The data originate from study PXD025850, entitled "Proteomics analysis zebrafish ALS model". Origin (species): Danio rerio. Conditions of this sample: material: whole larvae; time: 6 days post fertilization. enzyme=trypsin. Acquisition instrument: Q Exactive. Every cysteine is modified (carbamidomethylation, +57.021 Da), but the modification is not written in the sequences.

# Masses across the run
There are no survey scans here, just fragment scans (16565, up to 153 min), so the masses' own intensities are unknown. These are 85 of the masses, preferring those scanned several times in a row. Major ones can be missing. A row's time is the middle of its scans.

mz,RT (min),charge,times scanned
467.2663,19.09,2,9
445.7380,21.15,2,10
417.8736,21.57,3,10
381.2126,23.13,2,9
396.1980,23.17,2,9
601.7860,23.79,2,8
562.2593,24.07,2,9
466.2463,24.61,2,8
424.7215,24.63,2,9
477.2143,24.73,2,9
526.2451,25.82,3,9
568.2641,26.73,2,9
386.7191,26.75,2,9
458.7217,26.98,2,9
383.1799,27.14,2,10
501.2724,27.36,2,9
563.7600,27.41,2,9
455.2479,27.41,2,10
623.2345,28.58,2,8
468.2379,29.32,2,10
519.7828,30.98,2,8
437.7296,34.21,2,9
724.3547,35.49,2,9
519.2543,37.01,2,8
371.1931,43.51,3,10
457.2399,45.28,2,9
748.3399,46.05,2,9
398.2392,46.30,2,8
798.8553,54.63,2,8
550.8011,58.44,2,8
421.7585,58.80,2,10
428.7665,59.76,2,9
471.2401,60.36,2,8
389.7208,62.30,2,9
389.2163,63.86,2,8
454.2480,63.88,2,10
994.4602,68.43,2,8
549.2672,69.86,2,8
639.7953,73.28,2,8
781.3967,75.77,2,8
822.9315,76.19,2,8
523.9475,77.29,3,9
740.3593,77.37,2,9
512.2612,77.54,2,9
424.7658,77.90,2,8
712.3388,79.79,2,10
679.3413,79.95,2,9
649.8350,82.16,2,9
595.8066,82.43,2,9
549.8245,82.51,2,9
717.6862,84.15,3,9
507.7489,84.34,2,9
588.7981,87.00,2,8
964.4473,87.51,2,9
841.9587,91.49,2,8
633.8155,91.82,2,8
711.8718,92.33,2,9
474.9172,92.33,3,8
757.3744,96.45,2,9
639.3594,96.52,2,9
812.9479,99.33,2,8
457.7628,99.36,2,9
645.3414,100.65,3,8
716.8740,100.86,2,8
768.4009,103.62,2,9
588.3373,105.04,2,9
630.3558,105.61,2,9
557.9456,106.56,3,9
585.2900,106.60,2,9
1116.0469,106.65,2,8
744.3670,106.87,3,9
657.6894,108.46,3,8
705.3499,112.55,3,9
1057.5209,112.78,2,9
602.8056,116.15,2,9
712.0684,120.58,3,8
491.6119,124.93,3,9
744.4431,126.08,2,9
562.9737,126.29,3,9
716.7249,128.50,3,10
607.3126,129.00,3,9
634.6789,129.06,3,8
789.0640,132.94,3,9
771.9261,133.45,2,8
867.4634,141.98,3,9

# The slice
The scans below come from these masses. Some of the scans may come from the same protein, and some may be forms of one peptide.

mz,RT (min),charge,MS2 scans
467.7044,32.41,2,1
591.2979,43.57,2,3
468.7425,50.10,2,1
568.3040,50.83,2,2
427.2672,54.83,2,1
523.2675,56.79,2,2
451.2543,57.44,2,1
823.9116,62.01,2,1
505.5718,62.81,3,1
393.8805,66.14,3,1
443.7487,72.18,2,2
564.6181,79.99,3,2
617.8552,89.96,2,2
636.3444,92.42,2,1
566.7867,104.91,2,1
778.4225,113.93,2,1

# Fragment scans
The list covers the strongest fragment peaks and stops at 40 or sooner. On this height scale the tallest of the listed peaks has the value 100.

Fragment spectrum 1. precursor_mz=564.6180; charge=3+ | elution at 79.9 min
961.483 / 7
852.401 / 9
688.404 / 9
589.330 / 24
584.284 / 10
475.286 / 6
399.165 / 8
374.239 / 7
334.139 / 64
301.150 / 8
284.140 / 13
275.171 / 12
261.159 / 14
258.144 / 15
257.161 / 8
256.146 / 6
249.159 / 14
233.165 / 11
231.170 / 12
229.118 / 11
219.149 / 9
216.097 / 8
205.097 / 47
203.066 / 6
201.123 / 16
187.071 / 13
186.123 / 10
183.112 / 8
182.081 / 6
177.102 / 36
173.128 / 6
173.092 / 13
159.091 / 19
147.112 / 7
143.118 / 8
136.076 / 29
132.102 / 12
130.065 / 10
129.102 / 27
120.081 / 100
Peptide matches:
1) GKDPWFSDAVNTVQK (0.99)
Fragment matches:
961.483 / 7 (unknown)
852.401 / 9 (unknown)
688.404 / 9 (y6)
589.330 / 24 (y5)
584.284 / 10 (b5)
475.286 / 6 (y4)
399.165 / 8 (int DPW)
374.239 / 7 (y3)
334.139 / 64 (unknown)
301.150 / 8 (b3)
284.140 / 13 (unknown)
275.171 / 12 (y2)
261.159 / 14 (unknown)
258.144 / 15 (y2-NH3)
257.161 / 8 (y2-H2O)
256.146 / 6 (unknown)
249.159 / 14 (unknown)
233.165 / 11 (unknown)
231.170 / 12 (unknown)
229.118 / 11 (unknown)
219.149 / 9 (unknown)
216.097 / 8 (unknown)
205.097 / 47 (unknown)
203.066 / 6 (unknown)
201.123 / 16 (unknown)
187.071 / 13 (unknown)
186.123 / 10 (b2)
183.112 / 8 (unknown)
182.081 / 6 (unknown)
177.102 / 36 (unknown)
173.128 / 6 (unknown)
173.092 / 13 (unknown)
159.091 / 19 (immonium W)
147.112 / 7 (y1)
143.118 / 8 (unknown)
136.076 / 29 (unknown)
132.102 / 12 (unknown)
130.065 / 10 (unknown)
129.102 / 27 (y1-H2O)
120.081 / 100 (immonium F)

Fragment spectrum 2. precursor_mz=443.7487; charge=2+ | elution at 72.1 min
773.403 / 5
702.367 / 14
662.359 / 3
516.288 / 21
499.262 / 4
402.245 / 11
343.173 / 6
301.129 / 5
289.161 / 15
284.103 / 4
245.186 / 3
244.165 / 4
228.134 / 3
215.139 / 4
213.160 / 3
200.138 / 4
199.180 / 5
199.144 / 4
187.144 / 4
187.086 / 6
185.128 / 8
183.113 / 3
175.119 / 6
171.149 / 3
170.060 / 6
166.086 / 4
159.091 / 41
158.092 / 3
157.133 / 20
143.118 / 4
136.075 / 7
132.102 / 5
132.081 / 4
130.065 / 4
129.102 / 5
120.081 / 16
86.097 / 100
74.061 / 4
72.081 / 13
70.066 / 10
Peptide matches:
1) LAWNIGGR (0.99)
Fragment matches:
773.403 / 5 (y7)
702.367 / 14 (y6)
662.359 / 3 (unknown)
516.288 / 21 (y5)
499.262 / 4 (y5-NH3)
402.245 / 11 (y4)
343.173 / 6 (y6-NH3 2+)
301.129 / 5 (int WN)
289.161 / 15 (y3)
284.103 / 4 (unknown)
245.186 / 3 (unknown)
244.165 / 4 (unknown)
228.134 / 3 (int NI)
215.139 / 4 (unknown)
213.160 / 3 (unknown)
200.138 / 4 (int NI-CO)
199.180 / 5 (unknown)
199.144 / 4 (unknown)
187.144 / 4 (unknown)
187.086 / 6 (unknown)
185.128 / 8 (b2)
183.113 / 3 (unknown)
175.119 / 6 (y1)
171.149 / 3 (unknown)
170.060 / 6 (unknown)
166.086 / 4 (unknown)
159.091 / 41 (immonium W)
158.092 / 3 (y1-NH3)
157.133 / 20 (a2)
143.118 / 4 (unknown)
136.075 / 7 (unknown)
132.102 / 5 (unknown)
132.081 / 4 (unknown)
130.065 / 4 (unknown)
129.102 / 5 (unknown)
120.081 / 16 (unknown)
86.097 / 100 (immonium L/I)
74.061 / 4 (unknown)
72.081 / 13 (unknown)
70.066 / 10 (unknown)

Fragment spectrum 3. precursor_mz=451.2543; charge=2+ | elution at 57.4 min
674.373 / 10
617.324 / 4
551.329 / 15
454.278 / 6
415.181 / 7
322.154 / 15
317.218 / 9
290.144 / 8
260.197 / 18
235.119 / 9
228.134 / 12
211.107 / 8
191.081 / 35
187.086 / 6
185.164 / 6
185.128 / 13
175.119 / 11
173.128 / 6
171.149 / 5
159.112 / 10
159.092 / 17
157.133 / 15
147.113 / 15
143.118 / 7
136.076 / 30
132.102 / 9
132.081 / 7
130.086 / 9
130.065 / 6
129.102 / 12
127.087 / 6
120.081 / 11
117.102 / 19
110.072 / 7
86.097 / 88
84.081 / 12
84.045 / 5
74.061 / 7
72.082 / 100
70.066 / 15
Peptide matches:
1) VQALDDLK (0.90)
Fragment matches:
674.373 / 10 (y6)
617.324 / 4 (unknown)
551.329 / 15 (unknown)
454.278 / 6 (unknown)
415.181 / 7 (int ALDD)
322.154 / 15 (unknown)
317.218 / 9 (unknown)
290.144 / 8 (unknown)
260.197 / 18 (y2)
235.119 / 9 (unknown)
228.134 / 12 (b2)
211.107 / 8 (b2-NH3)
191.081 / 35 (unknown)
187.086 / 6 (unknown)
185.164 / 6 (unknown)
185.128 / 13 (int AL)
175.119 / 11 (unknown)
173.128 / 6 (unknown)
171.149 / 5 (unknown)
159.112 / 10 (unknown)
159.092 / 17 (unknown)
157.133 / 15 (int AL-CO)
147.113 / 15 (y1)
143.118 / 7 (unknown)
136.076 / 30 (unknown)
132.102 / 9 (unknown)
132.081 / 7 (unknown)
130.086 / 9 (y1-NH3)
130.065 / 6 (unknown)
129.102 / 12 (y1-H2O)
127.087 / 6 (unknown)
120.081 / 11 (unknown)
117.102 / 19 (unknown)
110.072 / 7 (unknown)
86.097 / 88 (immonium L/I)
84.081 / 12 (immonium K-NH3)
84.045 / 5 (immonium Q-NH3)
74.061 / 7 (unknown)
72.082 / 100 (immonium V)
70.066 / 15 (unknown)

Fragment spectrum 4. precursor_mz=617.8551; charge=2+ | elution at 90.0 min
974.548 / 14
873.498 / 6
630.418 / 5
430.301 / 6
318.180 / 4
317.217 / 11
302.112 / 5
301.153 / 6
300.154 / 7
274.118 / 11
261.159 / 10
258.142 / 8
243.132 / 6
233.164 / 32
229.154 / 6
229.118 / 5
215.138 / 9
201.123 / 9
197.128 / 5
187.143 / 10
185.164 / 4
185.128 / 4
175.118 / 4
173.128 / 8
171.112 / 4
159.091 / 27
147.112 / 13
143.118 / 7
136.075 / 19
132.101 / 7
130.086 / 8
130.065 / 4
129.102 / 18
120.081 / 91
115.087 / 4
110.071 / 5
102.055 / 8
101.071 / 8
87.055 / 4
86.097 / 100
Peptide matches:
1) LFTNESLIGLK (0.99)
Fragment matches:
974.548 / 14 (y9)
873.498 / 6 (y8)
630.418 / 5 (y6)
430.301 / 6 (y4)
318.180 / 4 (unknown)
317.217 / 11 (y3)
302.112 / 5 (unknown)
301.153 / 6 (unknown)
300.154 / 7 (unknown)
274.118 / 11 (unknown)
261.159 / 10 (b2)
258.142 / 8 (unknown)
243.132 / 6 (unknown)
233.164 / 32 (a2)
229.154 / 6 (unknown)
229.118 / 5 (unknown)
215.138 / 9 (unknown)
201.123 / 9 (int SL)
197.128 / 5 (unknown)
187.143 / 10 (unknown)
185.164 / 4 (unknown)
185.128 / 4 (unknown)
175.118 / 4 (unknown)
173.128 / 8 (int SL-CO)
171.112 / 4 (int IG)
159.091 / 27 (unknown)
147.112 / 13 (y1)
143.118 / 7 (int IG-CO)
136.075 / 19 (unknown)
132.101 / 7 (unknown)
130.086 / 8 (y1-NH3)
130.065 / 4 (unknown)
129.102 / 18 (y1-H2O)
120.081 / 91 (immonium F)
115.087 / 4 (unknown)
110.071 / 5 (unknown)
102.055 / 8 (immonium E)
101.071 / 8 (unknown)
87.055 / 4 (immonium N)
86.097 / 100 (immonium L/I)

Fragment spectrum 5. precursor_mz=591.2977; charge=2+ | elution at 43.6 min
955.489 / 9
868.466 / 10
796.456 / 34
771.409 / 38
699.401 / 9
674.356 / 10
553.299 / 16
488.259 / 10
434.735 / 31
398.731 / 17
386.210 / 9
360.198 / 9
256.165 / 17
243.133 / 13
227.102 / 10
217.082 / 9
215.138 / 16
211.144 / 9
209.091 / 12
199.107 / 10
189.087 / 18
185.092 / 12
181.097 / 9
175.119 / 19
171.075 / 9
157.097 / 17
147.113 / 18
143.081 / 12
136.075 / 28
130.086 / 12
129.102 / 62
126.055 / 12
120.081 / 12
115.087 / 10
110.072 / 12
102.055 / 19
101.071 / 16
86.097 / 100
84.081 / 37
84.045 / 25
Peptide matches:
1) EPSPPSVQGQR (0.99)
Fragment matches:
955.489 / 9 (y9)
868.466 / 10 (y8)
796.456 / 34 (unknown)
771.409 / 38 (y7)
699.401 / 9 (unknown)
674.356 / 10 (y6)
553.299 / 16 (unknown)
488.259 / 10 (y4)
434.735 / 31 (y8 2+)
398.731 / 17 (unknown)
386.210 / 9 (y7 2+)
360.198 / 9 (y3)
256.165 / 17 (unknown)
243.133 / 13 (unknown)
227.102 / 10 (b2)
217.082 / 9 (unknown)
215.138 / 16 (unknown)
211.144 / 9 (unknown)
209.091 / 12 (b2-H2O)
199.107 / 10 (a2)
189.087 / 18 (unknown)
185.092 / 12 (unknown)
181.097 / 9 (unknown)
175.119 / 19 (y1)
171.075 / 9 (unknown)
157.097 / 17 (unknown)
147.113 / 18 (unknown)
143.081 / 12 (unknown)
136.075 / 28 (unknown)
130.086 / 12 (unknown)
129.102 / 62 (unknown)
126.055 / 12 (unknown)
120.081 / 12 (unknown)
115.087 / 10 (unknown)
110.072 / 12 (unknown)
102.055 / 19 (a1)
101.071 / 16 (immonium Q)
86.097 / 100 (unknown)
84.081 / 37 (unknown)
84.045 / 25 (immonium E-H2O)

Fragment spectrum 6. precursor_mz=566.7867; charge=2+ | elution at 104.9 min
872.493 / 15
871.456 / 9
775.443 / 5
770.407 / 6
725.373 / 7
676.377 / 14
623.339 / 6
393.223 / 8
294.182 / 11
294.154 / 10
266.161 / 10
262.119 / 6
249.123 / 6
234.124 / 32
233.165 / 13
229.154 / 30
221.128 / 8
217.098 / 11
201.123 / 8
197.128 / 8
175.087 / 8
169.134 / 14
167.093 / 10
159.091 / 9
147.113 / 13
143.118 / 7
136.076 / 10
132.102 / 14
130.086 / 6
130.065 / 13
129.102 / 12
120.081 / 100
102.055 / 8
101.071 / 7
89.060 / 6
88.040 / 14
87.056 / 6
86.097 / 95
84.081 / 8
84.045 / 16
Peptide matches:
1) NFTFSEIFK (0.99)
Fragment matches:
872.493 / 15 (unknown)
871.456 / 9 (y7)
775.443 / 5 (unknown)
770.407 / 6 (y6)
725.373 / 7 (unknown)
676.377 / 14 (unknown)
623.339 / 6 (y5)
393.223 / 8 (unknown)
294.182 / 11 (y2)
294.154 / 10 (unknown)
266.161 / 10 (unknown)
262.119 / 6 (b2)
249.123 / 6 (int FT)
234.124 / 32 (a2)
233.165 / 13 (unknown)
229.154 / 30 (unknown)
221.128 / 8 (int FT-CO)
217.098 / 11 (unknown)
201.123 / 8 (unknown)
197.128 / 8 (unknown)
175.087 / 8 (unknown)
169.134 / 14 (unknown)
167.093 / 10 (unknown)
159.091 / 9 (unknown)
147.113 / 13 (y1)
143.118 / 7 (unknown)
136.076 / 10 (unknown)
132.102 / 14 (unknown)
130.086 / 6 (y1-NH3)
130.065 / 13 (unknown)
129.102 / 12 (y1-H2O)
120.081 / 100 (immonium F)
102.055 / 8 (immonium E)
101.071 / 7 (unknown)
89.060 / 6 (unknown)
88.040 / 14 (unknown)
87.056 / 6 (a1)
86.097 / 95 (immonium L/I)
84.081 / 8 (immonium K-NH3)
84.045 / 16 (immonium E-H2O)

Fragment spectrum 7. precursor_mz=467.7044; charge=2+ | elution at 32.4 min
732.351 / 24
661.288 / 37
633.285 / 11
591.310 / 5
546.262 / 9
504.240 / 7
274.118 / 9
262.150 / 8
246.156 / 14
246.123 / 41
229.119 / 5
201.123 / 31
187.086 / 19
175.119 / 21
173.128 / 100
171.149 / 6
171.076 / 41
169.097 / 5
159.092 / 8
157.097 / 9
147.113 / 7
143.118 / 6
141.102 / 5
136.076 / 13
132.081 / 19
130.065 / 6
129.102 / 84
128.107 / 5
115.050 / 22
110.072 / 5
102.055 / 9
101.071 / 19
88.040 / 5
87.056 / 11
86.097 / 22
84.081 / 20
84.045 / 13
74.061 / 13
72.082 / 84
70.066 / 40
Peptide matches:
1) SWDQNER (0.90)
Fragment matches:
732.351 / 24 (unknown)
661.288 / 37 (y5)
633.285 / 11 (unknown)
591.310 / 5 (unknown)
546.262 / 9 (y4)
504.240 / 7 (unknown)
274.118 / 9 (b2)
262.150 / 8 (unknown)
246.156 / 14 (unknown)
246.123 / 41 (a2)
229.119 / 5 (unknown)
201.123 / 31 (unknown)
187.086 / 19 (unknown)
175.119 / 21 (y1)
173.128 / 100 (unknown)
171.149 / 6 (unknown)
171.076 / 41 (unknown)
169.097 / 5 (unknown)
159.092 / 8 (immonium W)
157.097 / 9 (unknown)
147.113 / 7 (unknown)
143.118 / 6 (unknown)
141.102 / 5 (unknown)
136.076 / 13 (unknown)
132.081 / 19 (unknown)
130.065 / 6 (unknown)
129.102 / 84 (unknown)
128.107 / 5 (unknown)
115.050 / 22 (unknown)
110.072 / 5 (unknown)
102.055 / 9 (immonium E)
101.071 / 19 (immonium Q)
88.040 / 5 (immonium D)
87.056 / 11 (immonium N)
86.097 / 22 (unknown)
84.081 / 20 (unknown)
84.045 / 13 (immonium E-H2O)
74.061 / 13 (unknown)
72.082 / 84 (unknown)
70.066 / 40 (unknown)

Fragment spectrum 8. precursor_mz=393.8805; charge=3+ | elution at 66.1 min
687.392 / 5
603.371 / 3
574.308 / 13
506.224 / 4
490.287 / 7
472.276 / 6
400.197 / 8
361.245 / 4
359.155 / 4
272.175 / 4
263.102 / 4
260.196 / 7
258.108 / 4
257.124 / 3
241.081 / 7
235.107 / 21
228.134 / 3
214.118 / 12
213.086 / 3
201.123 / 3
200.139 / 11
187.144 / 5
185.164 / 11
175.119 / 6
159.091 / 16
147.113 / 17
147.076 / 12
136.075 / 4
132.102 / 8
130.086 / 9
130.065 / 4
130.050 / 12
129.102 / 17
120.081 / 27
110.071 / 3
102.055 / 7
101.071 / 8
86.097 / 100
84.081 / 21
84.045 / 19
Peptide matches:
1) DKDFAIETIK (0.99)
Fragment matches:
687.392 / 5 (unknown)
603.371 / 3 (y5)
574.308 / 13 (unknown)
506.224 / 4 (b4)
490.287 / 7 (y4)
472.276 / 6 (y4-H2O)
400.197 / 8 (unknown)
361.245 / 4 (y3)
359.155 / 4 (b3)
272.175 / 4 (unknown)
263.102 / 4 (int DF)
260.196 / 7 (y2)
258.108 / 4 (unknown)
257.124 / 3 (unknown)
241.081 / 7 (unknown)
235.107 / 21 (int DF-CO)
228.134 / 3 (unknown)
214.118 / 12 (unknown)
213.086 / 3 (unknown)
201.123 / 3 (unknown)
200.139 / 11 (unknown)
187.144 / 5 (unknown)
185.164 / 11 (unknown)
175.119 / 6 (unknown)
159.091 / 16 (unknown)
147.113 / 17 (y1)
147.076 / 12 (unknown)
136.075 / 4 (unknown)
132.102 / 8 (unknown)
130.086 / 9 (y1-NH3)
130.065 / 4 (unknown)
130.050 / 12 (unknown)
129.102 / 17 (y1-H2O)
120.081 / 27 (immonium F)
110.071 / 3 (unknown)
102.055 / 7 (immonium E)
101.071 / 8 (unknown)
86.097 / 100 (immonium L/I)
84.081 / 21 (immonium K-NH3)
84.045 / 19 (immonium E-H2O)

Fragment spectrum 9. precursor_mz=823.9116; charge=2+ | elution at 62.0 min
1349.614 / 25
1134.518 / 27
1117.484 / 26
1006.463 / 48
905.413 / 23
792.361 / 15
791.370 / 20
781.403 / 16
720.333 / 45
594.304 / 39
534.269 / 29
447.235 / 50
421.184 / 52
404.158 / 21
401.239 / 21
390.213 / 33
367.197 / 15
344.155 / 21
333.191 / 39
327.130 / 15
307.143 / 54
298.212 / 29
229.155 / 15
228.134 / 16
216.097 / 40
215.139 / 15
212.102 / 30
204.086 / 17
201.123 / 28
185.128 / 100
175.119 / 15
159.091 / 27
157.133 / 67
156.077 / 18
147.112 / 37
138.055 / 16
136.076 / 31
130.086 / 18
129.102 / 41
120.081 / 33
Peptide matches:
1) ALLSQQTNAGELNCK (0.99)
Fragment matches:
1349.614 / 25 (y12)
1134.518 / 27 (y10)
1117.484 / 26 (y10-NH3)
1006.463 / 48 (y9)
905.413 / 23 (y8)
792.361 / 15 (unknown)
791.370 / 20 (y7)
781.403 / 16 (unknown)
720.333 / 45 (y6)
594.304 / 39 (unknown)
534.269 / 29 (y4)
447.235 / 50 (unknown)
421.184 / 52 (y3)
404.158 / 21 (y3-NH3)
401.239 / 21 (unknown)
390.213 / 33 (unknown)
367.197 / 15 (unknown)
344.155 / 21 (int SQQ)
333.191 / 39 (unknown)
327.130 / 15 (unknown)
307.143 / 54 (y2)
298.212 / 29 (b3)
229.155 / 15 (unknown)
228.134 / 16 (int LN)
216.097 / 40 (int SQ)
215.139 / 15 (unknown)
212.102 / 30 (unknown)
204.086 / 17 (unknown)
201.123 / 28 (int LS)
185.128 / 100 (b2)
175.119 / 15 (unknown)
159.091 / 27 (unknown)
157.133 / 67 (a2)
156.077 / 18 (unknown)
147.112 / 37 (y1)
138.055 / 16 (unknown)
136.076 / 31 (unknown)
130.086 / 18 (y1-NH3)
129.102 / 41 (y1-H2O)
120.081 / 33 (unknown)

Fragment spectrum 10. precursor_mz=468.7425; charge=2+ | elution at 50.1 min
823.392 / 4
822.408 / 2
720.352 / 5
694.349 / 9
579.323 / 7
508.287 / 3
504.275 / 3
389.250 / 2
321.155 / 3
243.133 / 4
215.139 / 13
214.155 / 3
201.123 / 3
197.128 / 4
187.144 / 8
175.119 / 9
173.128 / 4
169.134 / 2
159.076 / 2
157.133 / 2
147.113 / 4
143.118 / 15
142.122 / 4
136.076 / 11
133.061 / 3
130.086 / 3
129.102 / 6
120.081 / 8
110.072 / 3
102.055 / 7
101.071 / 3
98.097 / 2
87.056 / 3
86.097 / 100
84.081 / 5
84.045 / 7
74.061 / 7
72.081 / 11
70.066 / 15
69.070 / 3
Peptide matches:
1) IEDAGIYR (0.99)
Fragment matches:
823.392 / 4 (y7)
822.408 / 2 (unknown)
720.352 / 5 (unknown)
694.349 / 9 (y6)
579.323 / 7 (y5)
508.287 / 3 (y4)
504.275 / 3 (unknown)
389.250 / 2 (unknown)
321.155 / 3 (y2-NH3)
243.133 / 4 (b2)
215.139 / 13 (a2)
214.155 / 3 (unknown)
201.123 / 3 (unknown)
197.128 / 4 (unknown)
187.144 / 8 (unknown)
175.119 / 9 (y1)
173.128 / 4 (unknown)
169.134 / 2 (unknown)
159.076 / 2 (unknown)
157.133 / 2 (unknown)
147.113 / 4 (unknown)
143.118 / 15 (unknown)
142.122 / 4 (unknown)
136.076 / 11 (immonium Y)
133.061 / 3 (unknown)
130.086 / 3 (unknown)
129.102 / 6 (unknown)
120.081 / 8 (unknown)
110.072 / 3 (unknown)
102.055 / 7 (immonium E)
101.071 / 3 (unknown)
98.097 / 2 (unknown)
87.056 / 3 (unknown)
86.097 / 100 (immonium L/I)
84.081 / 5 (unknown)
84.045 / 7 (immonium E-H2O)
74.061 / 7 (unknown)
72.081 / 11 (unknown)
70.066 / 15 (unknown)
69.070 / 3 (unknown)

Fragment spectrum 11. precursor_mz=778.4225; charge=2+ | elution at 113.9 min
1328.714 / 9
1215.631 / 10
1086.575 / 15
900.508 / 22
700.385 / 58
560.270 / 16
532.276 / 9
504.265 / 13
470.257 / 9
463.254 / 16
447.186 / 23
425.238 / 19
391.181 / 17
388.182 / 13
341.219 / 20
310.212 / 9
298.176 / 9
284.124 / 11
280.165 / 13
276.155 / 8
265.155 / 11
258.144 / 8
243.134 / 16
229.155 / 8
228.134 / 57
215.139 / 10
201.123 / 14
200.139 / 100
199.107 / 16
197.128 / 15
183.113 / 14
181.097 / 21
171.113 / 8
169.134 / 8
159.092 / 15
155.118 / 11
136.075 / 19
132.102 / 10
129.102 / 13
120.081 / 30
Peptide matches:
1) NILEWSLPVIDEK (0.99)
Fragment matches:
1328.714 / 9 (y11)
1215.631 / 10 (y10)
1086.575 / 15 (y9)
900.508 / 22 (y8)
700.385 / 58 (y6)
560.270 / 16 (unknown)
532.276 / 9 (unknown)
504.265 / 13 (y4)
470.257 / 9 (b4)
463.254 / 16 (unknown)
447.186 / 23 (unknown)
425.238 / 19 (int PVID)
391.181 / 17 (y3)
388.182 / 13 (unknown)
341.219 / 20 (b3)
310.212 / 9 (int LPV)
298.176 / 9 (int SLP)
284.124 / 11 (unknown)
280.165 / 13 (int SLP-H2O)
276.155 / 8 (y2)
265.155 / 11 (unknown)
258.144 / 8 (y2-H2O)
243.134 / 16 (int LE)
229.155 / 8 (unknown)
228.134 / 57 (b2)
215.139 / 10 (int LE-CO)
201.123 / 14 (int SL)
200.139 / 100 (a2)
199.107 / 16 (unknown)
197.128 / 15 (int PV)
183.113 / 14 (int SL-H2O)
181.097 / 21 (unknown)
171.113 / 8 (unknown)
169.134 / 8 (int PV-CO)
159.092 / 15 (immonium W)
155.118 / 11 (unknown)
136.075 / 19 (unknown)
132.102 / 10 (unknown)
129.102 / 13 (y1-H2O)
120.081 / 30 (unknown)

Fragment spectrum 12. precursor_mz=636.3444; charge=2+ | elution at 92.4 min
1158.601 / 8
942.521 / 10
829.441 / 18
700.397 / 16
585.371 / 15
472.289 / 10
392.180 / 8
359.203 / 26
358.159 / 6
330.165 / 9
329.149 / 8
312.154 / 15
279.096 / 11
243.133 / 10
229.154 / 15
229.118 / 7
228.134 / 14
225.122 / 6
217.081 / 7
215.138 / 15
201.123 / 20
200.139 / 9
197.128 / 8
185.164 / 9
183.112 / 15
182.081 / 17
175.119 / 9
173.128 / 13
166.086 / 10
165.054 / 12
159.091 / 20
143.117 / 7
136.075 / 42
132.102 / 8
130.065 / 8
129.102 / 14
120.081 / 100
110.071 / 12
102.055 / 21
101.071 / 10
Peptide matches:
1) LSELEDLLPSR (0.99)
Fragment matches:
1158.601 / 8 (y10)
942.521 / 10 (y8)
829.441 / 18 (y7)
700.397 / 16 (y6)
585.371 / 15 (y5)
472.289 / 10 (y4)
392.180 / 8 (unknown)
359.203 / 26 (y3)
358.159 / 6 (int LED)
330.165 / 9 (b3)
329.149 / 8 (unknown)
312.154 / 15 (b3-H2O)
279.096 / 11 (unknown)
243.133 / 10 (unknown)
229.154 / 15 (unknown)
229.118 / 7 (unknown)
228.134 / 14 (unknown)
225.122 / 6 (unknown)
217.081 / 7 (unknown)
215.138 / 15 (unknown)
201.123 / 20 (b2)
200.139 / 9 (unknown)
197.128 / 8 (unknown)
185.164 / 9 (unknown)
183.112 / 15 (b2-H2O)
182.081 / 17 (unknown)
175.119 / 9 (y1)
173.128 / 13 (a2)
166.086 / 10 (unknown)
165.054 / 12 (unknown)
159.091 / 20 (unknown)
143.117 / 7 (unknown)
136.075 / 42 (unknown)
132.102 / 8 (unknown)
130.065 / 8 (unknown)
129.102 / 14 (unknown)
120.081 / 100 (unknown)
110.071 / 12 (unknown)
102.055 / 21 (immonium E)
101.071 / 10 (unknown)

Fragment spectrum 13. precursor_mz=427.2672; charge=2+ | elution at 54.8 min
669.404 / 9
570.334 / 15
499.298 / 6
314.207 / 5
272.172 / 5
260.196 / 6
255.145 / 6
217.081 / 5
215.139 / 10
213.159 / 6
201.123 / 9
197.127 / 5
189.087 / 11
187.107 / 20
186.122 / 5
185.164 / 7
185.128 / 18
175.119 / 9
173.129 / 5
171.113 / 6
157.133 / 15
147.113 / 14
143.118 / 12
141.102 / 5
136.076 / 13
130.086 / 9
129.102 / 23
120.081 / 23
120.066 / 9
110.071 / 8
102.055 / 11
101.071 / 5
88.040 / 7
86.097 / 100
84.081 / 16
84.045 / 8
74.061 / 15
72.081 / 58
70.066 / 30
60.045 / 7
Peptide matches:
1) LAVAQVPR (0.99)
Fragment matches:
669.404 / 9 (y6)
570.334 / 15 (y5)
499.298 / 6 (y4)
314.207 / 5 (unknown)
272.172 / 5 (y2)
260.196 / 6 (unknown)
255.145 / 6 (y2-NH3)
217.081 / 5 (unknown)
215.139 / 10 (unknown)
213.159 / 6 (unknown)
201.123 / 9 (unknown)
197.127 / 5 (int VP)
189.087 / 11 (unknown)
187.107 / 20 (unknown)
186.122 / 5 (unknown)
185.164 / 7 (unknown)
185.128 / 18 (b2)
175.119 / 9 (y1)
173.129 / 5 (unknown)
171.113 / 6 (int AV)
157.133 / 15 (a2)
147.113 / 14 (unknown)
143.118 / 12 (int AV-CO)
141.102 / 5 (unknown)
136.076 / 13 (unknown)
130.086 / 9 (unknown)
129.102 / 23 (unknown)
120.081 / 23 (unknown)
120.066 / 9 (unknown)
110.071 / 8 (unknown)
102.055 / 11 (unknown)
101.071 / 5 (immonium Q)
88.040 / 7 (unknown)
86.097 / 100 (immonium L/I)
84.081 / 16 (unknown)
84.045 / 8 (immonium Q-NH3)
74.061 / 15 (unknown)
72.081 / 58 (immonium V)
70.066 / 30 (immonium P)
60.045 / 7 (unknown)

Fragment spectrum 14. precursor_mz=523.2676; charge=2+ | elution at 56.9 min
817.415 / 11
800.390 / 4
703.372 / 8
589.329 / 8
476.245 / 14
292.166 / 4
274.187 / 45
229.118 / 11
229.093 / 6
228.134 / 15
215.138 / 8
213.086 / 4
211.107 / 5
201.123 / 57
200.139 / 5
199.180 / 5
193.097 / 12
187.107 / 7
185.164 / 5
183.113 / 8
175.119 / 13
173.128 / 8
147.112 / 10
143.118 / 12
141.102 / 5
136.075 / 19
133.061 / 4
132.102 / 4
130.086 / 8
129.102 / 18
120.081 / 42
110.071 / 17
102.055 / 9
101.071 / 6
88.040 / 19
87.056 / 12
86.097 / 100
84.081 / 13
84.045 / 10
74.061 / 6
Peptide matches:
1) DLNNISDVR (0.99)
Fragment matches:
817.415 / 11 (y7)
800.390 / 4 (y7-NH3)
703.372 / 8 (y6)
589.329 / 8 (y5)
476.245 / 14 (y4)
292.166 / 4 (unknown)
274.187 / 45 (y2)
229.118 / 11 (b2)
229.093 / 6 (int NN)
228.134 / 15 (int LN)
215.138 / 8 (unknown)
213.086 / 4 (unknown)
211.107 / 5 (b2-H2O)
201.123 / 57 (a2)
200.139 / 5 (int LN-CO)
199.180 / 5 (unknown)
193.097 / 12 (unknown)
187.107 / 7 (unknown)
185.164 / 5 (unknown)
183.113 / 8 (unknown)
175.119 / 13 (y1)
173.128 / 8 (unknown)
147.112 / 10 (unknown)
143.118 / 12 (unknown)
141.102 / 5 (unknown)
136.075 / 19 (unknown)
133.061 / 4 (unknown)
132.102 / 4 (unknown)
130.086 / 8 (unknown)
129.102 / 18 (unknown)
120.081 / 42 (unknown)
110.071 / 17 (unknown)
102.055 / 9 (unknown)
101.071 / 6 (unknown)
88.040 / 19 (a1)
87.056 / 12 (immonium N)
86.097 / 100 (immonium L/I)
84.081 / 13 (unknown)
84.045 / 10 (unknown)
74.061 / 6 (unknown)

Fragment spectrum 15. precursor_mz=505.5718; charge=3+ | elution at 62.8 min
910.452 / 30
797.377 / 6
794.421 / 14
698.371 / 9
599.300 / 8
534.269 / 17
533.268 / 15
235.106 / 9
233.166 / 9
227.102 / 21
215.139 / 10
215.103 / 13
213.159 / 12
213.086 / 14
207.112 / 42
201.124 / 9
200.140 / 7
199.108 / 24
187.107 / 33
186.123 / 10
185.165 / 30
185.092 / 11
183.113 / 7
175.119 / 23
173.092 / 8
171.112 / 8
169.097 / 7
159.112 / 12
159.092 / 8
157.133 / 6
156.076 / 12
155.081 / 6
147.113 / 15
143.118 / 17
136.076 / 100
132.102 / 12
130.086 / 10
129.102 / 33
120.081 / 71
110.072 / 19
Peptide matches:
1) AYGSPEPDVTWHR (0.90)
Fragment matches:
910.452 / 30 (y7)
797.377 / 6 (unknown)
794.421 / 14 (unknown)
698.371 / 9 (y5)
599.300 / 8 (y4)
534.269 / 17 (unknown)
533.268 / 15 (unknown)
235.106 / 9 (b2)
233.166 / 9 (unknown)
227.102 / 21 (unknown)
215.139 / 10 (unknown)
215.103 / 13 (unknown)
213.159 / 12 (unknown)
213.086 / 14 (unknown)
207.112 / 42 (a2)
201.124 / 9 (unknown)
200.140 / 7 (unknown)
199.108 / 24 (unknown)
187.107 / 33 (unknown)
186.123 / 10 (unknown)
185.165 / 30 (unknown)
185.092 / 11 (unknown)
183.113 / 7 (unknown)
175.119 / 23 (y1)
173.092 / 8 (unknown)
171.112 / 8 (unknown)
169.097 / 7 (unknown)
159.112 / 12 (unknown)
159.092 / 8 (immonium W)
157.133 / 6 (unknown)
156.076 / 12 (unknown)
155.081 / 6 (unknown)
147.113 / 15 (unknown)
143.118 / 17 (unknown)
136.076 / 100 (immonium Y)
132.102 / 12 (unknown)
130.086 / 10 (unknown)
129.102 / 33 (unknown)
120.081 / 71 (unknown)
110.072 / 19 (immonium H)

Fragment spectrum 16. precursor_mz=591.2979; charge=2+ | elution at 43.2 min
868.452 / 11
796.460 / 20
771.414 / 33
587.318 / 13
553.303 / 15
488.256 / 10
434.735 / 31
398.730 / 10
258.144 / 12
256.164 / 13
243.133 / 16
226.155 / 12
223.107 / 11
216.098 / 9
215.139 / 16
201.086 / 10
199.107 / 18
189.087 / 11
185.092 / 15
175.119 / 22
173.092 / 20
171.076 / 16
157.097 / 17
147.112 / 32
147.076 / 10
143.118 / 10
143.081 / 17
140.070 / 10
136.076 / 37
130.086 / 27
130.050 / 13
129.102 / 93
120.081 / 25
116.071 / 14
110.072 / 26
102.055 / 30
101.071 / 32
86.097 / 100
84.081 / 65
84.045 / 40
Same precursor as scan 5 and at about the same time. Recurring here: that scan's y1, y4, y7, y8 and y8 2+.
Peptide matches:
1) EPSPPSVQGQR (0.99)
Fragment matches:
868.452 / 11 (y8)
796.460 / 20 (unknown)
771.414 / 33 (y7)
587.318 / 13 (y5)
553.303 / 15 (unknown)
488.256 / 10 (y4)
434.735 / 31 (y8 2+)
398.730 / 10 (unknown)
258.144 / 12 (unknown)
256.164 / 13 (unknown)
243.133 / 16 (unknown)
226.155 / 12 (unknown)
223.107 / 11 (unknown)
216.098 / 9 (unknown)
215.139 / 16 (unknown)
201.086 / 10 (unknown)
199.107 / 18 (a2)
189.087 / 11 (unknown)
185.092 / 15 (unknown)
175.119 / 22 (y1)
173.092 / 20 (unknown)
171.076 / 16 (unknown)
157.097 / 17 (unknown)
147.112 / 32 (unknown)
147.076 / 10 (unknown)
143.118 / 10 (unknown)
143.081 / 17 (unknown)
140.070 / 10 (unknown)
136.076 / 37 (unknown)
130.086 / 27 (unknown)
130.050 / 13 (unknown)
129.102 / 93 (unknown)
120.081 / 25 (unknown)
116.071 / 14 (unknown)
110.072 / 26 (unknown)
102.055 / 30 (a1)
101.071 / 32 (immonium Q)
86.097 / 100 (unknown)
84.081 / 65 (unknown)
84.045 / 40 (immonium E-H2O)

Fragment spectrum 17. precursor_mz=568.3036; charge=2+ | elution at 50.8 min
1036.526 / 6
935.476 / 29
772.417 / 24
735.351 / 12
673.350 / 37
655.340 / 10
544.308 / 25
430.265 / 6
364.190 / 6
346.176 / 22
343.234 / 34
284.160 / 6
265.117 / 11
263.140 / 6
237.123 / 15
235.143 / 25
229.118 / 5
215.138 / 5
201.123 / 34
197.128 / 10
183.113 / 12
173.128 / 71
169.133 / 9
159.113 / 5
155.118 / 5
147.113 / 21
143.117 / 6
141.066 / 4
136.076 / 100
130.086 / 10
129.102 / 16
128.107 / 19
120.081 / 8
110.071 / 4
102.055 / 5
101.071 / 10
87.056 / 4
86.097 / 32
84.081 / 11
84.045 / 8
Peptide matches:
1) VTYVEGGSPVK (0.99)
Fragment matches:
1036.526 / 6 (y10)
935.476 / 29 (y9)
772.417 / 24 (y8)
735.351 / 12 (unknown)
673.350 / 37 (y7)
655.340 / 10 (y7-H2O)
544.308 / 25 (y6)
430.265 / 6 (y4)
364.190 / 6 (b3)
346.176 / 22 (b3-H2O)
343.234 / 34 (y3)
284.160 / 6 (int SPV)
265.117 / 11 (int TY)
263.140 / 6 (int YV)
237.123 / 15 (int TY-CO)
235.143 / 25 (y5-H2O 2+)
229.118 / 5 (int VE)
215.138 / 5 (unknown)
201.123 / 34 (b2)
197.128 / 10 (int PV)
183.113 / 12 (b2-H2O)
173.128 / 71 (a2)
169.133 / 9 (int PV-CO)
159.113 / 5 (unknown)
155.118 / 5 (unknown)
147.113 / 21 (y1)
143.117 / 6 (unknown)
141.066 / 4 (unknown)
136.076 / 100 (immonium Y)
130.086 / 10 (y1-NH3)
129.102 / 16 (y1-H2O)
128.107 / 19 (unknown)
120.081 / 8 (unknown)
110.071 / 4 (unknown)
102.055 / 5 (immonium E)
101.071 / 10 (unknown)
87.056 / 4 (unknown)
86.097 / 32 (unknown)
84.081 / 11 (immonium K-NH3)
84.045 / 8 (immonium E-H2O)

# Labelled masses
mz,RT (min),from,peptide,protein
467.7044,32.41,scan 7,SWDQNER,slc3a2b
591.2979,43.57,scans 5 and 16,EPSPPSVQGQR,ncam2b
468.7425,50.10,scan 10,IEDAGIYR,ncam2b
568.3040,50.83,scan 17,VTYVEGGSPVK,arcn1b
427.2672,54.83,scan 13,LAVAQVPR,tkta
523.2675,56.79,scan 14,DLNNISDVR,ppa1b
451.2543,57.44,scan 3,VQALDDLK,slc3a2b
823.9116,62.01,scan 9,ALLSQQTNAGELNCK,ppa1b
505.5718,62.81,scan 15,AYGSPEPDVTWHR,ncam2b
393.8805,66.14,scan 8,DKDFAIETIK,ppa1b
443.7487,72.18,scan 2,LAWNIGGR,slc3a2b
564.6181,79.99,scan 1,GKDPWFSDAVNTVQK,slc3a2b
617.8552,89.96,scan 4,LFTNESLIGLK,arcn1b
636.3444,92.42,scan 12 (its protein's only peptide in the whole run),LSELEDLLPSR,dnaja2b (rests on one peptide)
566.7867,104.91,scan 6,NFTFSEIFK,tkta
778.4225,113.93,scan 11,NILEWSLPVIDEK,arcn1b

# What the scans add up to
- Scans 1, 2, 3 and 7: 4 peptides of Solute carrier family 3 member 2b isoform X1 (slc3a2b, A0ACD6B586). These scans cover residues 141-148, 207-221, 327-334 and 435-441 of its 504 residues.
- Scans 4, 11 and 17: 3 peptides of Coatomer subunit delta (arcn1b, Q7ZU89). These scans cover residues 336-346, 437-449 and 487-497 of its 512 residues.
- Scans 5, 10, 15 and 16: 3 peptides of Neural cell adhesion molecule 2 (ncam2b, Q90YM0). These scans cover residues 84-91, 232-244 and 591-601 of its 795 residues.
- Scans 6 and 13: 2 peptides of Transketolase (tkta, E7F8S4). These scans cover residues 345-353 and 588-595 of its 628 residues.
- Scans 8, 9 and 14: 3 peptides of inorganic diphosphatase (ppa1b, Q568N9). These scans cover residues 169-177, 213-222 and 230-244 of its 291 residues.